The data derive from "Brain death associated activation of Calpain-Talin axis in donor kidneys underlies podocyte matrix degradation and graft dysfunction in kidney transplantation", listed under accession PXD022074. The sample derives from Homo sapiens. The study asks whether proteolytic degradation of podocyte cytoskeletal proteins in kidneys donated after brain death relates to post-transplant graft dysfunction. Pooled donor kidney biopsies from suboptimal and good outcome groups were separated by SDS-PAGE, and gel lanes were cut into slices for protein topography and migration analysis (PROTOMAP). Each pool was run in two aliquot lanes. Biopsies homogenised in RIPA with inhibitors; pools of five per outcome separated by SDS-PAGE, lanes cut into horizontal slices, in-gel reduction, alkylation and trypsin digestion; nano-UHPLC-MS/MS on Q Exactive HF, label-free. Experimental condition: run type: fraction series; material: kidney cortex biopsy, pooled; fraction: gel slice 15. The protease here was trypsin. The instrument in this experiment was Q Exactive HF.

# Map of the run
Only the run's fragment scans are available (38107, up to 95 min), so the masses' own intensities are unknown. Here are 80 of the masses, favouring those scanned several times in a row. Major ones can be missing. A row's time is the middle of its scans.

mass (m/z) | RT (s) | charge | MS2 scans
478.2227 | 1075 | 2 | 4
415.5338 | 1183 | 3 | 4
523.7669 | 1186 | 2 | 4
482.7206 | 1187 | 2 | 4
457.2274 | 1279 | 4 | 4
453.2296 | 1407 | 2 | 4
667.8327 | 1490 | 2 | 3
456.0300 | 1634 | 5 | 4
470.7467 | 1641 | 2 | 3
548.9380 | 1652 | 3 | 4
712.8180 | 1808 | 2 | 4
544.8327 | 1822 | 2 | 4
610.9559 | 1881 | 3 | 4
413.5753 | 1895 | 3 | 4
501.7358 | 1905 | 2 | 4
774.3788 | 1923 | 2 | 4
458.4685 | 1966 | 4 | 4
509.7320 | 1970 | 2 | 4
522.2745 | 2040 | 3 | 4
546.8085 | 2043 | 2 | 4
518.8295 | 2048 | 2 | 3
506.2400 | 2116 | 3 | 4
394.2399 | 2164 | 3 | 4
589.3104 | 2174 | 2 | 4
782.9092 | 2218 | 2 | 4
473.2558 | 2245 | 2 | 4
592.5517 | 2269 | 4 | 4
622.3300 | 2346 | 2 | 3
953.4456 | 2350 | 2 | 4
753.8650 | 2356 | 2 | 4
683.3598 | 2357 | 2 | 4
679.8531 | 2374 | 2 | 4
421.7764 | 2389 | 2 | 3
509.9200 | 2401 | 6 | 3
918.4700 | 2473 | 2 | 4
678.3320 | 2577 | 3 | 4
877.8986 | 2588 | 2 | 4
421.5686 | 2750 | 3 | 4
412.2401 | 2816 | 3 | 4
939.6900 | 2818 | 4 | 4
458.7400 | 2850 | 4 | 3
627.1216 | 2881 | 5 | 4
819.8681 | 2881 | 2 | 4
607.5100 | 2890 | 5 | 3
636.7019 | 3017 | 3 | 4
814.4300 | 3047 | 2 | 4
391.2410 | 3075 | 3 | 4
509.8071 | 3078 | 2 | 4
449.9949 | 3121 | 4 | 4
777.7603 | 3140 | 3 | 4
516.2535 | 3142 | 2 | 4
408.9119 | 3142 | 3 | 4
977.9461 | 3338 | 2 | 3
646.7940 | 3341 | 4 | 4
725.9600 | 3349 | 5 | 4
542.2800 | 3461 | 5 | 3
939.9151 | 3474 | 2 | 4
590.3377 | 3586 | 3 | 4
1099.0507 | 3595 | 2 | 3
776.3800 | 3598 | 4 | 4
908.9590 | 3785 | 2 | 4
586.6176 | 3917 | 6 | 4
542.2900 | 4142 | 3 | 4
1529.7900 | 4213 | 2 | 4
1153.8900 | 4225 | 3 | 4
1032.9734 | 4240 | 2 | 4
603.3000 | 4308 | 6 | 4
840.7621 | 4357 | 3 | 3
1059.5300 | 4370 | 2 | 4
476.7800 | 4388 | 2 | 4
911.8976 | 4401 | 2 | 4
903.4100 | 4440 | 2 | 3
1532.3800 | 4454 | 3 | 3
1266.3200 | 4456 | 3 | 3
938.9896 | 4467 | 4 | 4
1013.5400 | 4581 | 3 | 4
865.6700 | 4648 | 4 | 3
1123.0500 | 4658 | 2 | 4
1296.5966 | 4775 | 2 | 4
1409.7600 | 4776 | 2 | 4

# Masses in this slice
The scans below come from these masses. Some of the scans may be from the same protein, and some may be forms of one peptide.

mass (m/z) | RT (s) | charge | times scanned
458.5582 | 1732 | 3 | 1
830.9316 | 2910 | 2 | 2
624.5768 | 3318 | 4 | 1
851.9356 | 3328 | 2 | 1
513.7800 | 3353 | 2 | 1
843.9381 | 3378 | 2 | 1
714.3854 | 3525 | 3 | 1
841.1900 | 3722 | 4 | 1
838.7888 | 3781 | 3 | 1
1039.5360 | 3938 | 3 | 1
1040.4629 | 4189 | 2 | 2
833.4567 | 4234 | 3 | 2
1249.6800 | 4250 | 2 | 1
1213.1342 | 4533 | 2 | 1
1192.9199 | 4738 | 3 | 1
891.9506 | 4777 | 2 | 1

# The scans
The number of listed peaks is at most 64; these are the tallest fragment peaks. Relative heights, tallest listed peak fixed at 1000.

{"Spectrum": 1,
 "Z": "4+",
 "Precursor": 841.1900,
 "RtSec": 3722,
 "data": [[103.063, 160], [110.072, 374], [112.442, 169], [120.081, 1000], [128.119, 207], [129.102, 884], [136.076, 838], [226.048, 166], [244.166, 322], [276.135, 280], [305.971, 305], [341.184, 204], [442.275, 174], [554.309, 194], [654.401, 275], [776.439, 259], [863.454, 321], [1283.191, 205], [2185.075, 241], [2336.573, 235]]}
Top hit: ARLEALKTPGTWNHITDQIGM(+15.99)FSFTGLNPK with an M+2 precursor [uncertain, 45%]; or ARLEALKTPGTW(+15.99)NHITDQIGMFSFTGLNPK with an M+2 precursor [outside chance, 5%]
Labelled peaks, assuming the first:
m/z 110.072: immonium H
m/z 120.081: immonium F
m/z 129.102: y1-H2O
m/z 244.166: y2
m/z 341.184: y3-NH3
m/z 442.275: b8++
m/z 654.401: b6
m/z 776.439: y7
m/z 863.454: y8

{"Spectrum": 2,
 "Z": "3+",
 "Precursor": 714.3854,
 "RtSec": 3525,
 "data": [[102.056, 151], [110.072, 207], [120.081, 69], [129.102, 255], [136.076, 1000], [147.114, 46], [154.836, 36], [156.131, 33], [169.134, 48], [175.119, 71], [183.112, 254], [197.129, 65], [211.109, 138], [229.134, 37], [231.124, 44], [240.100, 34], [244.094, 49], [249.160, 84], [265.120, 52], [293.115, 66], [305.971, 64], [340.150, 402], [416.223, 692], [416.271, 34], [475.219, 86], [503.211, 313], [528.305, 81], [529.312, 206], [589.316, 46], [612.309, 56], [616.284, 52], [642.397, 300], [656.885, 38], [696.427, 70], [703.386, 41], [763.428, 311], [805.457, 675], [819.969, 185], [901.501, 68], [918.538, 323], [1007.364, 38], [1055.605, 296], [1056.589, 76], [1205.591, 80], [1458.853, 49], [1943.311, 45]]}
Top hit: (-17.03)-QVEYLVNEKHIYLLPSGR [secure, 99%]
Labelled peaks:
m/z 102.056: immonium E
m/z 110.072: immonium H
m/z 136.076: immonium Y
m/z 175.119: y1
m/z 183.112: a2
m/z 211.109: b2
m/z 244.094: internal NE
m/z 265.120: internal EY-CO
m/z 293.115: internal EY
m/z 340.150: b3
m/z 416.223: y4
m/z 475.219: a4
m/z 503.211: b4
m/z 528.305: y9++
m/z 529.312: y5
m/z 612.309: b10++
m/z 642.397: y6
m/z 656.885: y11++
m/z 763.428: y13++
m/z 805.457: y7
m/z 819.969: y14++
m/z 901.501: y15++
m/z 918.538: y8
m/z 1055.605: y9
m/z 1205.591: b10-H2O

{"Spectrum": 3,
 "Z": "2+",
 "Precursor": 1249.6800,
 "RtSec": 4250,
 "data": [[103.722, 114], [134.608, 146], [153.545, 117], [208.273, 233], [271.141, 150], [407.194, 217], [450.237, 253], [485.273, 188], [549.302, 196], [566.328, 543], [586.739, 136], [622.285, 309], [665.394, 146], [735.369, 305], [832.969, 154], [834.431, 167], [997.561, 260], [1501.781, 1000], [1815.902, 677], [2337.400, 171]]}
Top hit: VGNLTVVGKEPESILQVLSQMEK [probable, 90%]
Labelled peaks:
m/z 271.141: b3
m/z 407.194: y3
m/z 485.273: b5
m/z 566.328: b6-H2O
m/z 622.285: y5
m/z 665.394: b7-H2O
m/z 735.369: y6
m/z 832.969: b16++
m/z 834.431: y7
m/z 997.561: b10
m/z 1501.781: y13

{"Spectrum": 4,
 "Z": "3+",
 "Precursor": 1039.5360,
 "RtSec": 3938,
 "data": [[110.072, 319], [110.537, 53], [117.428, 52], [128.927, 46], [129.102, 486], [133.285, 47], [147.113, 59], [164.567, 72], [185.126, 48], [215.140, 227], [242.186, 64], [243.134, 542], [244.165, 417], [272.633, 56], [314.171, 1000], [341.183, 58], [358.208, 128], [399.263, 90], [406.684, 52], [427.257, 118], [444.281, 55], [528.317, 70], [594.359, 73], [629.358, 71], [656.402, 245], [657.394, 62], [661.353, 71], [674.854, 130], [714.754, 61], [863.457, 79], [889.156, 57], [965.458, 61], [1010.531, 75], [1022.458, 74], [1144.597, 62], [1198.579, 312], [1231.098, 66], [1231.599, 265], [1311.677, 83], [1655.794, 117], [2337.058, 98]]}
Top hit: LEALKTPGTWNHITDQIGMFSFTGLNPK [secure, 99%]
Labelled peaks:
m/z 110.072: immonium H
m/z 129.102: y1-H2O
m/z 147.113: y1
m/z 215.140: a2
m/z 242.186: internal LK
m/z 243.134: b2
m/z 244.165: y2
m/z 314.171: b3
m/z 341.183: y3-NH3
m/z 358.208: y3
m/z 399.263: a4
m/z 427.257: b4
m/z 528.317: y5
m/z 629.358: y6
m/z 656.402: b6
m/z 674.854: b12++
m/z 863.457: y8
m/z 1010.531: y9
m/z 1198.579: y11
m/z 1231.098: y22++
m/z 1311.677: y12
m/z 1655.794: y15

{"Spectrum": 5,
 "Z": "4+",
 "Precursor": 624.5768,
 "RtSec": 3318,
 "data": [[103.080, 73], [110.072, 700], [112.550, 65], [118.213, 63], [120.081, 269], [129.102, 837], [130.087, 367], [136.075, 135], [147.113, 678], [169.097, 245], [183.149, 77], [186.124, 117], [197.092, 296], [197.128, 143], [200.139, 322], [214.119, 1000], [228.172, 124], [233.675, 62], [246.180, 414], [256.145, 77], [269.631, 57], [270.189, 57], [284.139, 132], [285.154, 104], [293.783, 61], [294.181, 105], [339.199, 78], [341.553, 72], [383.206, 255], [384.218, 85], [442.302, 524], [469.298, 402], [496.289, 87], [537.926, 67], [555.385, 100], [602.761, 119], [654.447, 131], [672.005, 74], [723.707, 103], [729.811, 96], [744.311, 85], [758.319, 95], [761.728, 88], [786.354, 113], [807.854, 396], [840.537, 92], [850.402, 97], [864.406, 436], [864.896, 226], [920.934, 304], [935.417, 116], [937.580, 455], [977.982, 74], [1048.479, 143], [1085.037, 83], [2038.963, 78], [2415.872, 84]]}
Top hit: VNLGVGAYRTDDC(+57.02)HPWVLPVVK [probable, 90%]
Labelled peaks:
m/z 110.072: immonium H
m/z 129.102: y1-H2O
m/z 130.087: y1-NH3
m/z 136.075: immonium Y
m/z 147.113: y1
m/z 186.124: a2
m/z 197.092: b2-NH3
m/z 197.128: internal PV
m/z 214.119: b2
m/z 228.172: y2-H2O
m/z 246.180: y2
m/z 256.145: internal PW-CO
m/z 284.139: internal PW
m/z 285.154: internal NLG
m/z 383.206: internal PWV
m/z 384.218: b4
m/z 442.302: y4
m/z 469.298: y8++
m/z 496.289: internal PWVL
m/z 555.385: y5
m/z 654.447: y6
m/z 723.707: y19+++
m/z 840.537: y7
m/z 937.580: y8
m/z 1085.037: y19++

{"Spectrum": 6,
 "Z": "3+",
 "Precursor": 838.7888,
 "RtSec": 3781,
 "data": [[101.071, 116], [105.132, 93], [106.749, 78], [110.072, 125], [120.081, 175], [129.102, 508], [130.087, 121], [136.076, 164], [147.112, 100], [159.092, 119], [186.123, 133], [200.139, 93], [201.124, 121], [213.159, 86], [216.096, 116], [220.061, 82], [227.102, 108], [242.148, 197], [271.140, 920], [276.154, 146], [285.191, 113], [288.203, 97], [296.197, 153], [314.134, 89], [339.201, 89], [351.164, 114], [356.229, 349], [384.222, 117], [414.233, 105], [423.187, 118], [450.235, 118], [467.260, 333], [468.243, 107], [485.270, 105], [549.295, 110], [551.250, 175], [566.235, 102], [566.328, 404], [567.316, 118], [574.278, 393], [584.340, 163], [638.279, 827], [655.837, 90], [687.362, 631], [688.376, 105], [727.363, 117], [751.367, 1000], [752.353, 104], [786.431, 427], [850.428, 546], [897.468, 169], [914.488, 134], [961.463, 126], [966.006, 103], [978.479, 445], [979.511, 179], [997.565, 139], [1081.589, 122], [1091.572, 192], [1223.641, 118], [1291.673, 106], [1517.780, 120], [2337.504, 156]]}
Against scan 3, this peptide measures about 16.00 Da heavier. Recurring here: that scan's b3, b5 and b10. Moved by the same mass: that scan's y3 to 423.187, y5 to 638.279, y6 to 751.367, y7 to 850.428, y13 to 1517.780.
Top hit: VGNLTVVGKEPESILQVLSQM(+15.99)EK [secure, 99%]
Labelled peaks:
m/z 101.071: immonium Q
m/z 129.102: a2
m/z 130.087: y1-NH3
m/z 147.112: y1
m/z 186.123: internal GK
m/z 201.124: internal TV
m/z 213.159: internal VL
m/z 216.096: internal SQ
m/z 227.102: internal EP
m/z 242.148: internal LQ
m/z 271.140: b3
m/z 276.154: y2
m/z 285.191: internal VGK
m/z 314.134: internal PES
m/z 356.229: a4
m/z 384.222: b4
m/z 414.233: internal VGKE
m/z 423.187: y3
m/z 467.260: b5-H2O
m/z 468.243: b5-NH3
m/z 485.270: b5
m/z 551.250: y4
m/z 566.328: b6-H2O
m/z 567.316: b6-NH3
m/z 574.278: y5-CH4SO
m/z 584.340: b6
m/z 638.279: y5
m/z 687.362: y6-CH4SO
m/z 751.367: y6
m/z 786.431: y7-CH4SO
m/z 850.428: y7
m/z 914.488: y8-CH4SO
m/z 961.463: y8-NH3
m/z 966.006: y17++
m/z 978.479: y8
m/z 997.565: b10
m/z 1091.572: y9
m/z 1223.641: b12
m/z 1291.673: y11
m/z 1517.780: y13

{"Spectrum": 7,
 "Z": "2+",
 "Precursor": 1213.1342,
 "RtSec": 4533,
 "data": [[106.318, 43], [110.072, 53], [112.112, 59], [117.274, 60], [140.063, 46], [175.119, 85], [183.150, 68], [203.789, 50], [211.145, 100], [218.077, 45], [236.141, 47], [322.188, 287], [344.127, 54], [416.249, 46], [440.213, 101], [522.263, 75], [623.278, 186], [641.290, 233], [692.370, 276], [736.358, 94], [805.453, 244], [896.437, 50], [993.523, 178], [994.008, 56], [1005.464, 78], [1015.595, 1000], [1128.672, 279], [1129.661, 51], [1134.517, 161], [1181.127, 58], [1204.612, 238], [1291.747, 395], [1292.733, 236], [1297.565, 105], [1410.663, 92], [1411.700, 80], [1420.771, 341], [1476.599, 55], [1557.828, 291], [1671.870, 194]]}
Top hit: (+26.02)-IANDNSLNHEYLPILGLAEFR [probable, 85%]
Labelled peaks:
m/z 110.072: immonium H
m/z 112.112: a1
m/z 175.119: y1
m/z 183.150: a2
m/z 211.145: b2
m/z 322.188: y2
m/z 440.213: b4
m/z 522.263: y4
m/z 623.278: b6-H2O
m/z 641.290: b6
m/z 692.370: y6
m/z 736.358: b7-H2O
m/z 805.453: y7
m/z 993.523: y17++
m/z 1005.464: b9
m/z 1015.595: y9
m/z 1128.672: y10
m/z 1134.517: b10
m/z 1204.612: precursor-NH3++
m/z 1291.747: y11
m/z 1297.565: b11
m/z 1410.663: b12
m/z 1420.771: y12
m/z 1557.828: y13
m/z 1671.870: y14

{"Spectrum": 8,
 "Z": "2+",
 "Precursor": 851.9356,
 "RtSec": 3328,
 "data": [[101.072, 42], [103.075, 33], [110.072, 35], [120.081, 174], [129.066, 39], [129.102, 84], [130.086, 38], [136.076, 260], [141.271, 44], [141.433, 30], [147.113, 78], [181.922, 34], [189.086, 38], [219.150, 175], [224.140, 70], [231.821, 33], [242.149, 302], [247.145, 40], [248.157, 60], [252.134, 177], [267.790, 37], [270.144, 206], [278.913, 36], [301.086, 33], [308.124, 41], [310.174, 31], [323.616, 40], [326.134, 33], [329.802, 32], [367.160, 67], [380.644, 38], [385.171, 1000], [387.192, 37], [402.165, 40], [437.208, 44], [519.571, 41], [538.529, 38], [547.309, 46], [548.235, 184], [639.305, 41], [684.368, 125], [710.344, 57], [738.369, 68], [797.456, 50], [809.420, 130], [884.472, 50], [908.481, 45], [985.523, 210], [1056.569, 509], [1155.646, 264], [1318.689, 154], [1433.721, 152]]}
Top hit: (+42.01)-NLDYVATSIHEAVTK [probable, 85%]
Labelled peaks:
m/z 110.072: immonium H
m/z 129.066: a1
m/z 129.102: y1-H2O
m/z 130.086: y1-NH3
m/z 136.076: immonium Y
m/z 147.113: y1
m/z 189.086: internal TS
m/z 242.149: a2
m/z 248.157: y2
m/z 252.134: b2-H2O
m/z 270.144: b2
m/z 367.160: b3-H2O
m/z 385.171: b3
m/z 547.309: y5
m/z 548.235: b4
m/z 684.368: y6
m/z 797.456: y7
m/z 884.472: y8
m/z 985.523: y9
m/z 1056.569: y10
m/z 1155.646: y11
m/z 1318.689: y12
m/z 1433.721: y13

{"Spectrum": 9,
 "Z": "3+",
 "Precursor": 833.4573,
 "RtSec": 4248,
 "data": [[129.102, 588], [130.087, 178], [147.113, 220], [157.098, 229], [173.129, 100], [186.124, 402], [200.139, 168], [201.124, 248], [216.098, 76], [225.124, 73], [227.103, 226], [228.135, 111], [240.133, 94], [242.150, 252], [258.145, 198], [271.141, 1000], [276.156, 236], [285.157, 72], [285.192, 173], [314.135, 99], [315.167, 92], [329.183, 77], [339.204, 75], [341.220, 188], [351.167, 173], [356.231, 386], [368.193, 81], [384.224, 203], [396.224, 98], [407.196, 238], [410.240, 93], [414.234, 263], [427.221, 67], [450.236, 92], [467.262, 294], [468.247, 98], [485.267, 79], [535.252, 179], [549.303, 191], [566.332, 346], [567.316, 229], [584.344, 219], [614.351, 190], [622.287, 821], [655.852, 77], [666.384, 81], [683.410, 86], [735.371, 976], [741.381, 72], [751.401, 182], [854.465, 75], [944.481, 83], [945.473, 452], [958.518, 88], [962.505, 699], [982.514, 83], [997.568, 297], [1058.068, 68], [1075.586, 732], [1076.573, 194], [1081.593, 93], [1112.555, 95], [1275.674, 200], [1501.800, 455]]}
Same neutral mass as scan 3, at another charge and at about the same time. Recurring here: scan 3's b3, b10, y3, y5, y6 and y13.
Top hit: VGNLTVVGKEPESILQVLSQMEK [secure, 99%]
Labelled peaks:
m/z 129.102: a2
m/z 130.087: y1-NH3
m/z 147.113: y1
m/z 157.098: b2
m/z 173.129: internal TV-CO
m/z 186.124: internal GK
m/z 200.139: internal NL-CO
m/z 201.124: internal TV
m/z 216.098: internal SQ
m/z 227.103: internal EP
m/z 228.135: internal NL
m/z 242.150: internal LQ
m/z 258.145: y2-H2O
m/z 271.141: b3
m/z 276.156: y2
m/z 285.157: internal GNL
m/z 285.192: internal VGK
m/z 314.135: internal PES
m/z 315.167: internal GKE
m/z 329.183: internal NLT
m/z 341.220: internal LQV
m/z 356.231: a4
m/z 368.193: y6++
m/z 384.224: b4
m/z 407.196: y3
m/z 414.234: internal VGKE
m/z 427.221: internal PESI
m/z 467.262: b5-H2O
m/z 468.247: b5-NH3
m/z 535.252: y4
m/z 566.332: b6-H2O
m/z 567.316: b6-NH3
m/z 584.344: b6
m/z 622.287: y5
m/z 655.852: b13++
m/z 666.384: b7-NH3
m/z 683.410: b7
m/z 735.371: y6
m/z 751.401: y13++
m/z 944.481: y8-H2O
m/z 945.473: y8-NH3
m/z 962.505: y8
m/z 997.568: b10
m/z 1058.068: y19++
m/z 1075.586: y9
m/z 1501.800: y13

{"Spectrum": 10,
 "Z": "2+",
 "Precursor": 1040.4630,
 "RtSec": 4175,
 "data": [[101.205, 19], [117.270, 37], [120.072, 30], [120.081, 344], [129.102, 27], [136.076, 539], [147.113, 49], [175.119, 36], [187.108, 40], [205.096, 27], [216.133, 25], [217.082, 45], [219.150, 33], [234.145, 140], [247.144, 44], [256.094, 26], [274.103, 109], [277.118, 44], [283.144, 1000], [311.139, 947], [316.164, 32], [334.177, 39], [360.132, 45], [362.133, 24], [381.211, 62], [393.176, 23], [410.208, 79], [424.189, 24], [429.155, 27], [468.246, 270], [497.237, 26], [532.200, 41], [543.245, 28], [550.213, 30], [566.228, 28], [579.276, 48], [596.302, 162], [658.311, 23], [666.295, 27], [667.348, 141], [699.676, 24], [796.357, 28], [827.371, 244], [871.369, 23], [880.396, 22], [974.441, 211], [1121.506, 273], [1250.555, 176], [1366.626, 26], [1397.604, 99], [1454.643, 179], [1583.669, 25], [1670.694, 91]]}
Top hit: YFVSEGFEFFC(+57.02)AQSFSK [secure, 99%]
Labelled peaks:
m/z 120.081: immonium F
m/z 129.102: y1-H2O
m/z 136.076: immonium Y
m/z 147.113: y1
m/z 187.108: internal VS
m/z 205.096: internal GF
m/z 216.133: y2-H2O
m/z 217.082: internal SE
m/z 219.150: internal FV-CO
m/z 234.145: y2
m/z 247.144: internal FV
m/z 256.094: internal SEG-H2O
m/z 274.103: internal SEG
m/z 277.118: internal FE
m/z 283.144: a2
m/z 311.139: b2
m/z 316.164: internal FVS-H2O
m/z 334.177: internal FVS
m/z 360.132: internal C(+57.02)AQ
m/z 381.211: y3
m/z 410.208: b3
m/z 424.189: internal FEF
m/z 468.246: y4
m/z 497.237: b4
m/z 579.276: y5-NH3
m/z 596.302: y5
m/z 667.348: y6
m/z 827.371: y7
m/z 974.441: y8
m/z 1121.506: y9
m/z 1250.555: y10
m/z 1397.604: y11
m/z 1454.643: y12
m/z 1583.669: y13
m/z 1670.694: y14

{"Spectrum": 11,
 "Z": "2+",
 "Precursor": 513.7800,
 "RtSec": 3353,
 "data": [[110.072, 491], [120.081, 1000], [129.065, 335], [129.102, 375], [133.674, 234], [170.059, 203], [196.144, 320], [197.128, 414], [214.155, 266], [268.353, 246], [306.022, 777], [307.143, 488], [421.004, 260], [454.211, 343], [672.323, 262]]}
Top hit: QILAFFC(+57.02)K [probable, 90%]
Labelled peaks:
m/z 120.081: immonium F
m/z 129.102: y1-H2O
m/z 214.155: a2
m/z 307.143: y2
m/z 454.211: y3
m/z 672.323: y5

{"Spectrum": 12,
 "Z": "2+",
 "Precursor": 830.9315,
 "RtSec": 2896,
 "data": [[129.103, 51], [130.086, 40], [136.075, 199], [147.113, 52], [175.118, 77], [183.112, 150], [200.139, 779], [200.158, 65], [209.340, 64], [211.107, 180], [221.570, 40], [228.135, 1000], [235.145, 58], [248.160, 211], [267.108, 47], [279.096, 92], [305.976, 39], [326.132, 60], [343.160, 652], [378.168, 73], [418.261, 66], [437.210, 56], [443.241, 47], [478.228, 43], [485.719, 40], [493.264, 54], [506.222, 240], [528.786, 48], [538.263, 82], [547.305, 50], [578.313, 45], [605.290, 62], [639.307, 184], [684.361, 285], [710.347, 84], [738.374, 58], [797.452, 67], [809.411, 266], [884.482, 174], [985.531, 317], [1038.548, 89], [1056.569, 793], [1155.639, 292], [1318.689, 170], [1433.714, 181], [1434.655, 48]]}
Compared with scan 8, the neutral mass is about 42.01 Da lighter. Recurring here: that scan's y6, y7, y8, y9, y10, y11, y12 and y13. Moved by the same mass: scan 8's b2 to 228.135, b3 to 343.160, b4 to 506.222.
Top hit: NLDYVATSIHEAVTK [secure, 99%]
Labelled peaks:
m/z 129.103: y1-H2O
m/z 130.086: y1-NH3
m/z 136.075: immonium Y
m/z 147.113: y1
m/z 200.139: a2
m/z 211.107: b2-NH3
m/z 228.135: b2
m/z 248.160: y2
m/z 267.108: internal HE
m/z 279.096: internal DY
m/z 326.132: b3-NH3
m/z 343.160: b3
m/z 418.261: y4
m/z 437.210: internal HEAV
m/z 478.228: a4
m/z 493.264: y9++
m/z 506.222: b4
m/z 528.786: y10++
m/z 547.305: y5
m/z 578.313: y11++
m/z 605.290: b5
m/z 684.361: y6
m/z 797.452: y7
m/z 884.482: y8
m/z 985.531: y9
m/z 1038.548: y10-H2O
m/z 1056.569: y10
m/z 1155.639: y11
m/z 1318.689: y12
m/z 1433.714: y13

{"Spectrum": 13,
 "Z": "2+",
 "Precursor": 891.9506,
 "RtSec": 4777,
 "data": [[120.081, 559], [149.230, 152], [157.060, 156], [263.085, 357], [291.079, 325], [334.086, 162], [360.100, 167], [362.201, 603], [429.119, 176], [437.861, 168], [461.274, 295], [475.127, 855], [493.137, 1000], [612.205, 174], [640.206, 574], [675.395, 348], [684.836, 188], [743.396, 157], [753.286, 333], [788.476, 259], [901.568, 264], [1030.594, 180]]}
Top hit: C(+39.99)FSDFIELLTLVSQK [favoured, 75%]
Labelled peaks:
m/z 120.081: immonium F
m/z 263.085: a2
m/z 291.079: b2
m/z 360.100: b3-H2O
m/z 362.201: y3
m/z 461.274: y4
m/z 475.127: b4-H2O
m/z 493.137: b4
m/z 612.205: a5
m/z 640.206: b5
m/z 675.395: y6
m/z 753.286: b6
m/z 788.476: y7
m/z 901.568: y8
m/z 1030.594: y9

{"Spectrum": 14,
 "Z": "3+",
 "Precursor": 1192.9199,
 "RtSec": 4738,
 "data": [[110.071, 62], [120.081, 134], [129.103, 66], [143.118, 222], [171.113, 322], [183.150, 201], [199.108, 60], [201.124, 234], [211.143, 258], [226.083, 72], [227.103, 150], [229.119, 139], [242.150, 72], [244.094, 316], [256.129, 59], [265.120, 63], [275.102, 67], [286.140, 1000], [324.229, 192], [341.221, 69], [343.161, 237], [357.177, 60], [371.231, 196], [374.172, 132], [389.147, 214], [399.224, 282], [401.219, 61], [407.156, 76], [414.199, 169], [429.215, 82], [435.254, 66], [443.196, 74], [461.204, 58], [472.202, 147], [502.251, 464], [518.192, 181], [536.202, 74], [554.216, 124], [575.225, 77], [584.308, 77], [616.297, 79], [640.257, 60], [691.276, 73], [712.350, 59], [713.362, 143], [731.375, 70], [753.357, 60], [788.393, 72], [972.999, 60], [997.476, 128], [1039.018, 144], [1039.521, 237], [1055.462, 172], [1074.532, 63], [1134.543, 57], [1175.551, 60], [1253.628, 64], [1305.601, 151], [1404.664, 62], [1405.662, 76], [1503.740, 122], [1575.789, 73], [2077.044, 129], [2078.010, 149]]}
Top hit: GLDLQGFLNDLENAPEFSIVVLHAC(+57.02)AHNPTGID [probable, 90%]
Labelled peaks:
m/z 110.071: immonium H
m/z 120.081: immonium F
m/z 143.118: a2
m/z 171.113: b2
m/z 199.108: internal PT
m/z 201.124: internal SI
m/z 226.083: internal EN-H2O
m/z 227.103: internal PE
m/z 229.119: y2-H2O
m/z 242.150: internal LQ
m/z 244.094: internal EN
m/z 256.129: internal PTG
m/z 286.140: b3
m/z 343.161: internal LND
m/z 357.177: internal DLQ
m/z 371.231: a4
m/z 374.172: internal PEF
m/z 399.224: b4
m/z 414.199: internal DLQG
m/z 461.204: internal PEFS
m/z 472.202: internal NDLE
m/z 502.251: y5
m/z 584.308: b6
m/z 616.297: y6
m/z 713.362: b7-H2O
m/z 731.375: b7
m/z 753.357: y7
m/z 1039.018: y19++
m/z 1039.521: y19++ M+1
m/z 1055.462: y10
m/z 1074.532: y20++
m/z 1305.601: y12
m/z 1404.664: y13
m/z 1405.662: y13 M+1
m/z 1503.740: y14
m/z 2077.044: y19

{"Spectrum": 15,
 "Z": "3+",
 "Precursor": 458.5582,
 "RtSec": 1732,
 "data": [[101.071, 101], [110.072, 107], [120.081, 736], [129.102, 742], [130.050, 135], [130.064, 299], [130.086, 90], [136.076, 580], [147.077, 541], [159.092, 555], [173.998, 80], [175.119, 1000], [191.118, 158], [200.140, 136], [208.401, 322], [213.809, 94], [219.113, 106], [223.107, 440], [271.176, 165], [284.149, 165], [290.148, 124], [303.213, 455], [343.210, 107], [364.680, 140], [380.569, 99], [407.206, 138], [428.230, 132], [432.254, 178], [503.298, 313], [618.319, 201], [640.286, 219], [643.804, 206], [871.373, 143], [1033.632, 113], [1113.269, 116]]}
Top hit: SYRYWDAEKR [secure, 99%]
Labelled peaks:
m/z 136.076: immonium Y
m/z 159.092: immonium W
m/z 175.119: y1
m/z 223.107: a2
m/z 303.213: y2
m/z 407.206: b3
m/z 432.254: y3
m/z 503.298: y4
m/z 618.319: y5
m/z 871.373: b6

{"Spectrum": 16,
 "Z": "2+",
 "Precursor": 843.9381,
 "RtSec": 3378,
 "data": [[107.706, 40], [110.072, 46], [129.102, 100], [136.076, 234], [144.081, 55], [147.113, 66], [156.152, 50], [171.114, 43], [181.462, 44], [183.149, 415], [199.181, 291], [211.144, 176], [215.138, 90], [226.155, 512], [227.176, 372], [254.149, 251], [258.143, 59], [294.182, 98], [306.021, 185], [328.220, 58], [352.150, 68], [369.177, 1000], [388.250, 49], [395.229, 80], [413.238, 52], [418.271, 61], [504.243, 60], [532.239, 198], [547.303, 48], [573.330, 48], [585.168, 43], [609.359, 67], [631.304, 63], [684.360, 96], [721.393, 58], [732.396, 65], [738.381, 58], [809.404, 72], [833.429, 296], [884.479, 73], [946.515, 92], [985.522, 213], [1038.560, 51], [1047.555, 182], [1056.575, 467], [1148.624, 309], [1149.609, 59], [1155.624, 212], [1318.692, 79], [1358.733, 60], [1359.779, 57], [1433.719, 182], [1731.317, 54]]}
Compared with scan 12, the neutral mass is about 26.01 Da heavier. The peaks in common include scan 12's y5, y6, y8, y9, y10, y11, y12 and y13. Moved by the same mass: scan 12's b2 to 254.149, b3 to 369.177, b4 to 532.239, b5 to 631.304.
Top hit: (+26.02)-NLDYVATSIHEAVTK [favoured, 80%]
Labelled peaks:
m/z 110.072: immonium H
m/z 129.102: y1-H2O
m/z 136.076: immonium Y
m/z 147.113: y1
m/z 171.114: internal VA
m/z 226.155: a2
m/z 254.149: b2
m/z 352.150: b3-NH3
m/z 369.177: b3
m/z 418.271: y4
m/z 504.243: a4
m/z 532.239: b4
m/z 547.303: y5
m/z 631.304: b5
m/z 684.360: y6
m/z 884.479: y8
m/z 985.522: y9
m/z 1038.560: y10-H2O
m/z 1056.575: y10
m/z 1155.624: y11
m/z 1318.692: y12
m/z 1433.719: y13

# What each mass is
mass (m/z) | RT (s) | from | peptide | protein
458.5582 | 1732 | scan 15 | SYRYWDAEKR | GOT1
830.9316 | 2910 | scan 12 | NLDYVATSIHEAVTK | GOT1
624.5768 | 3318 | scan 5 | VNLGVGAYRTDDC(+57.02)HPWVLPVVK | GOT1
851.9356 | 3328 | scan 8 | (+42.01)-NLDYVATSIHEAVTK | GOT1
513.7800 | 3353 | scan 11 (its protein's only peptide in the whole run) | QILAFFC(+57.02)K | ACOT4 (rests on one peptide)
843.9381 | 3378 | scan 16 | (+26.02)-NLDYVATSIHEAVTK (uncertain) | GOT1, if the peptide is right
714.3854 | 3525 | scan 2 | (-17.03)-QVEYLVNEKHIYLLPSGR | GOT1
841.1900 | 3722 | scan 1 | ARLEALKTPGTWNHITDQIGM(+15.99)FSFTGLNPK with an M+2 precursor (only a guess) | GOT1, if the peptide is right
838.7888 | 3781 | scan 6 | VGNLTVVGKEPESILQVLSQM(+15.99)EK | GOT1
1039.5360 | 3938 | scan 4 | LEALKTPGTWNHITDQIGMFSFTGLNPK | GOT1
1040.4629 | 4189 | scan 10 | YFVSEGFEFFC(+57.02)AQSFSK | GOT1
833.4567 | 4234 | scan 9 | VGNLTVVGKEPESILQVLSQMEK | GOT1
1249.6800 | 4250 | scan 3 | VGNLTVVGKEPESILQVLSQMEK | GOT1
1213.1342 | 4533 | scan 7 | (+26.02)-IANDNSLNHEYLPILGLAEFR | GOT1
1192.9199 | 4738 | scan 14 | GLDLQGFLNDLENAPEFSIVVLHAC(+57.02)AHNPTGID | GOT1
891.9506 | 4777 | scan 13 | C(+39.99)FSDFIELLTLVSQK (uncertain) | SLC7A8, if the peptide is right

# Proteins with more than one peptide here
- Scans 2, 3, 4, 5, 6, 7, 8, 9, 10, 12, 14 and 15: 9 peptides of Aspartate aminotransferase, cytoplasmic (GOT1, P17174). These scans cover residues 34-55, 61-81, 158-200, 243-259, 268-290, 342-387 and 397-411 of its 413 residues. Scans 1 and 16 may belong here too.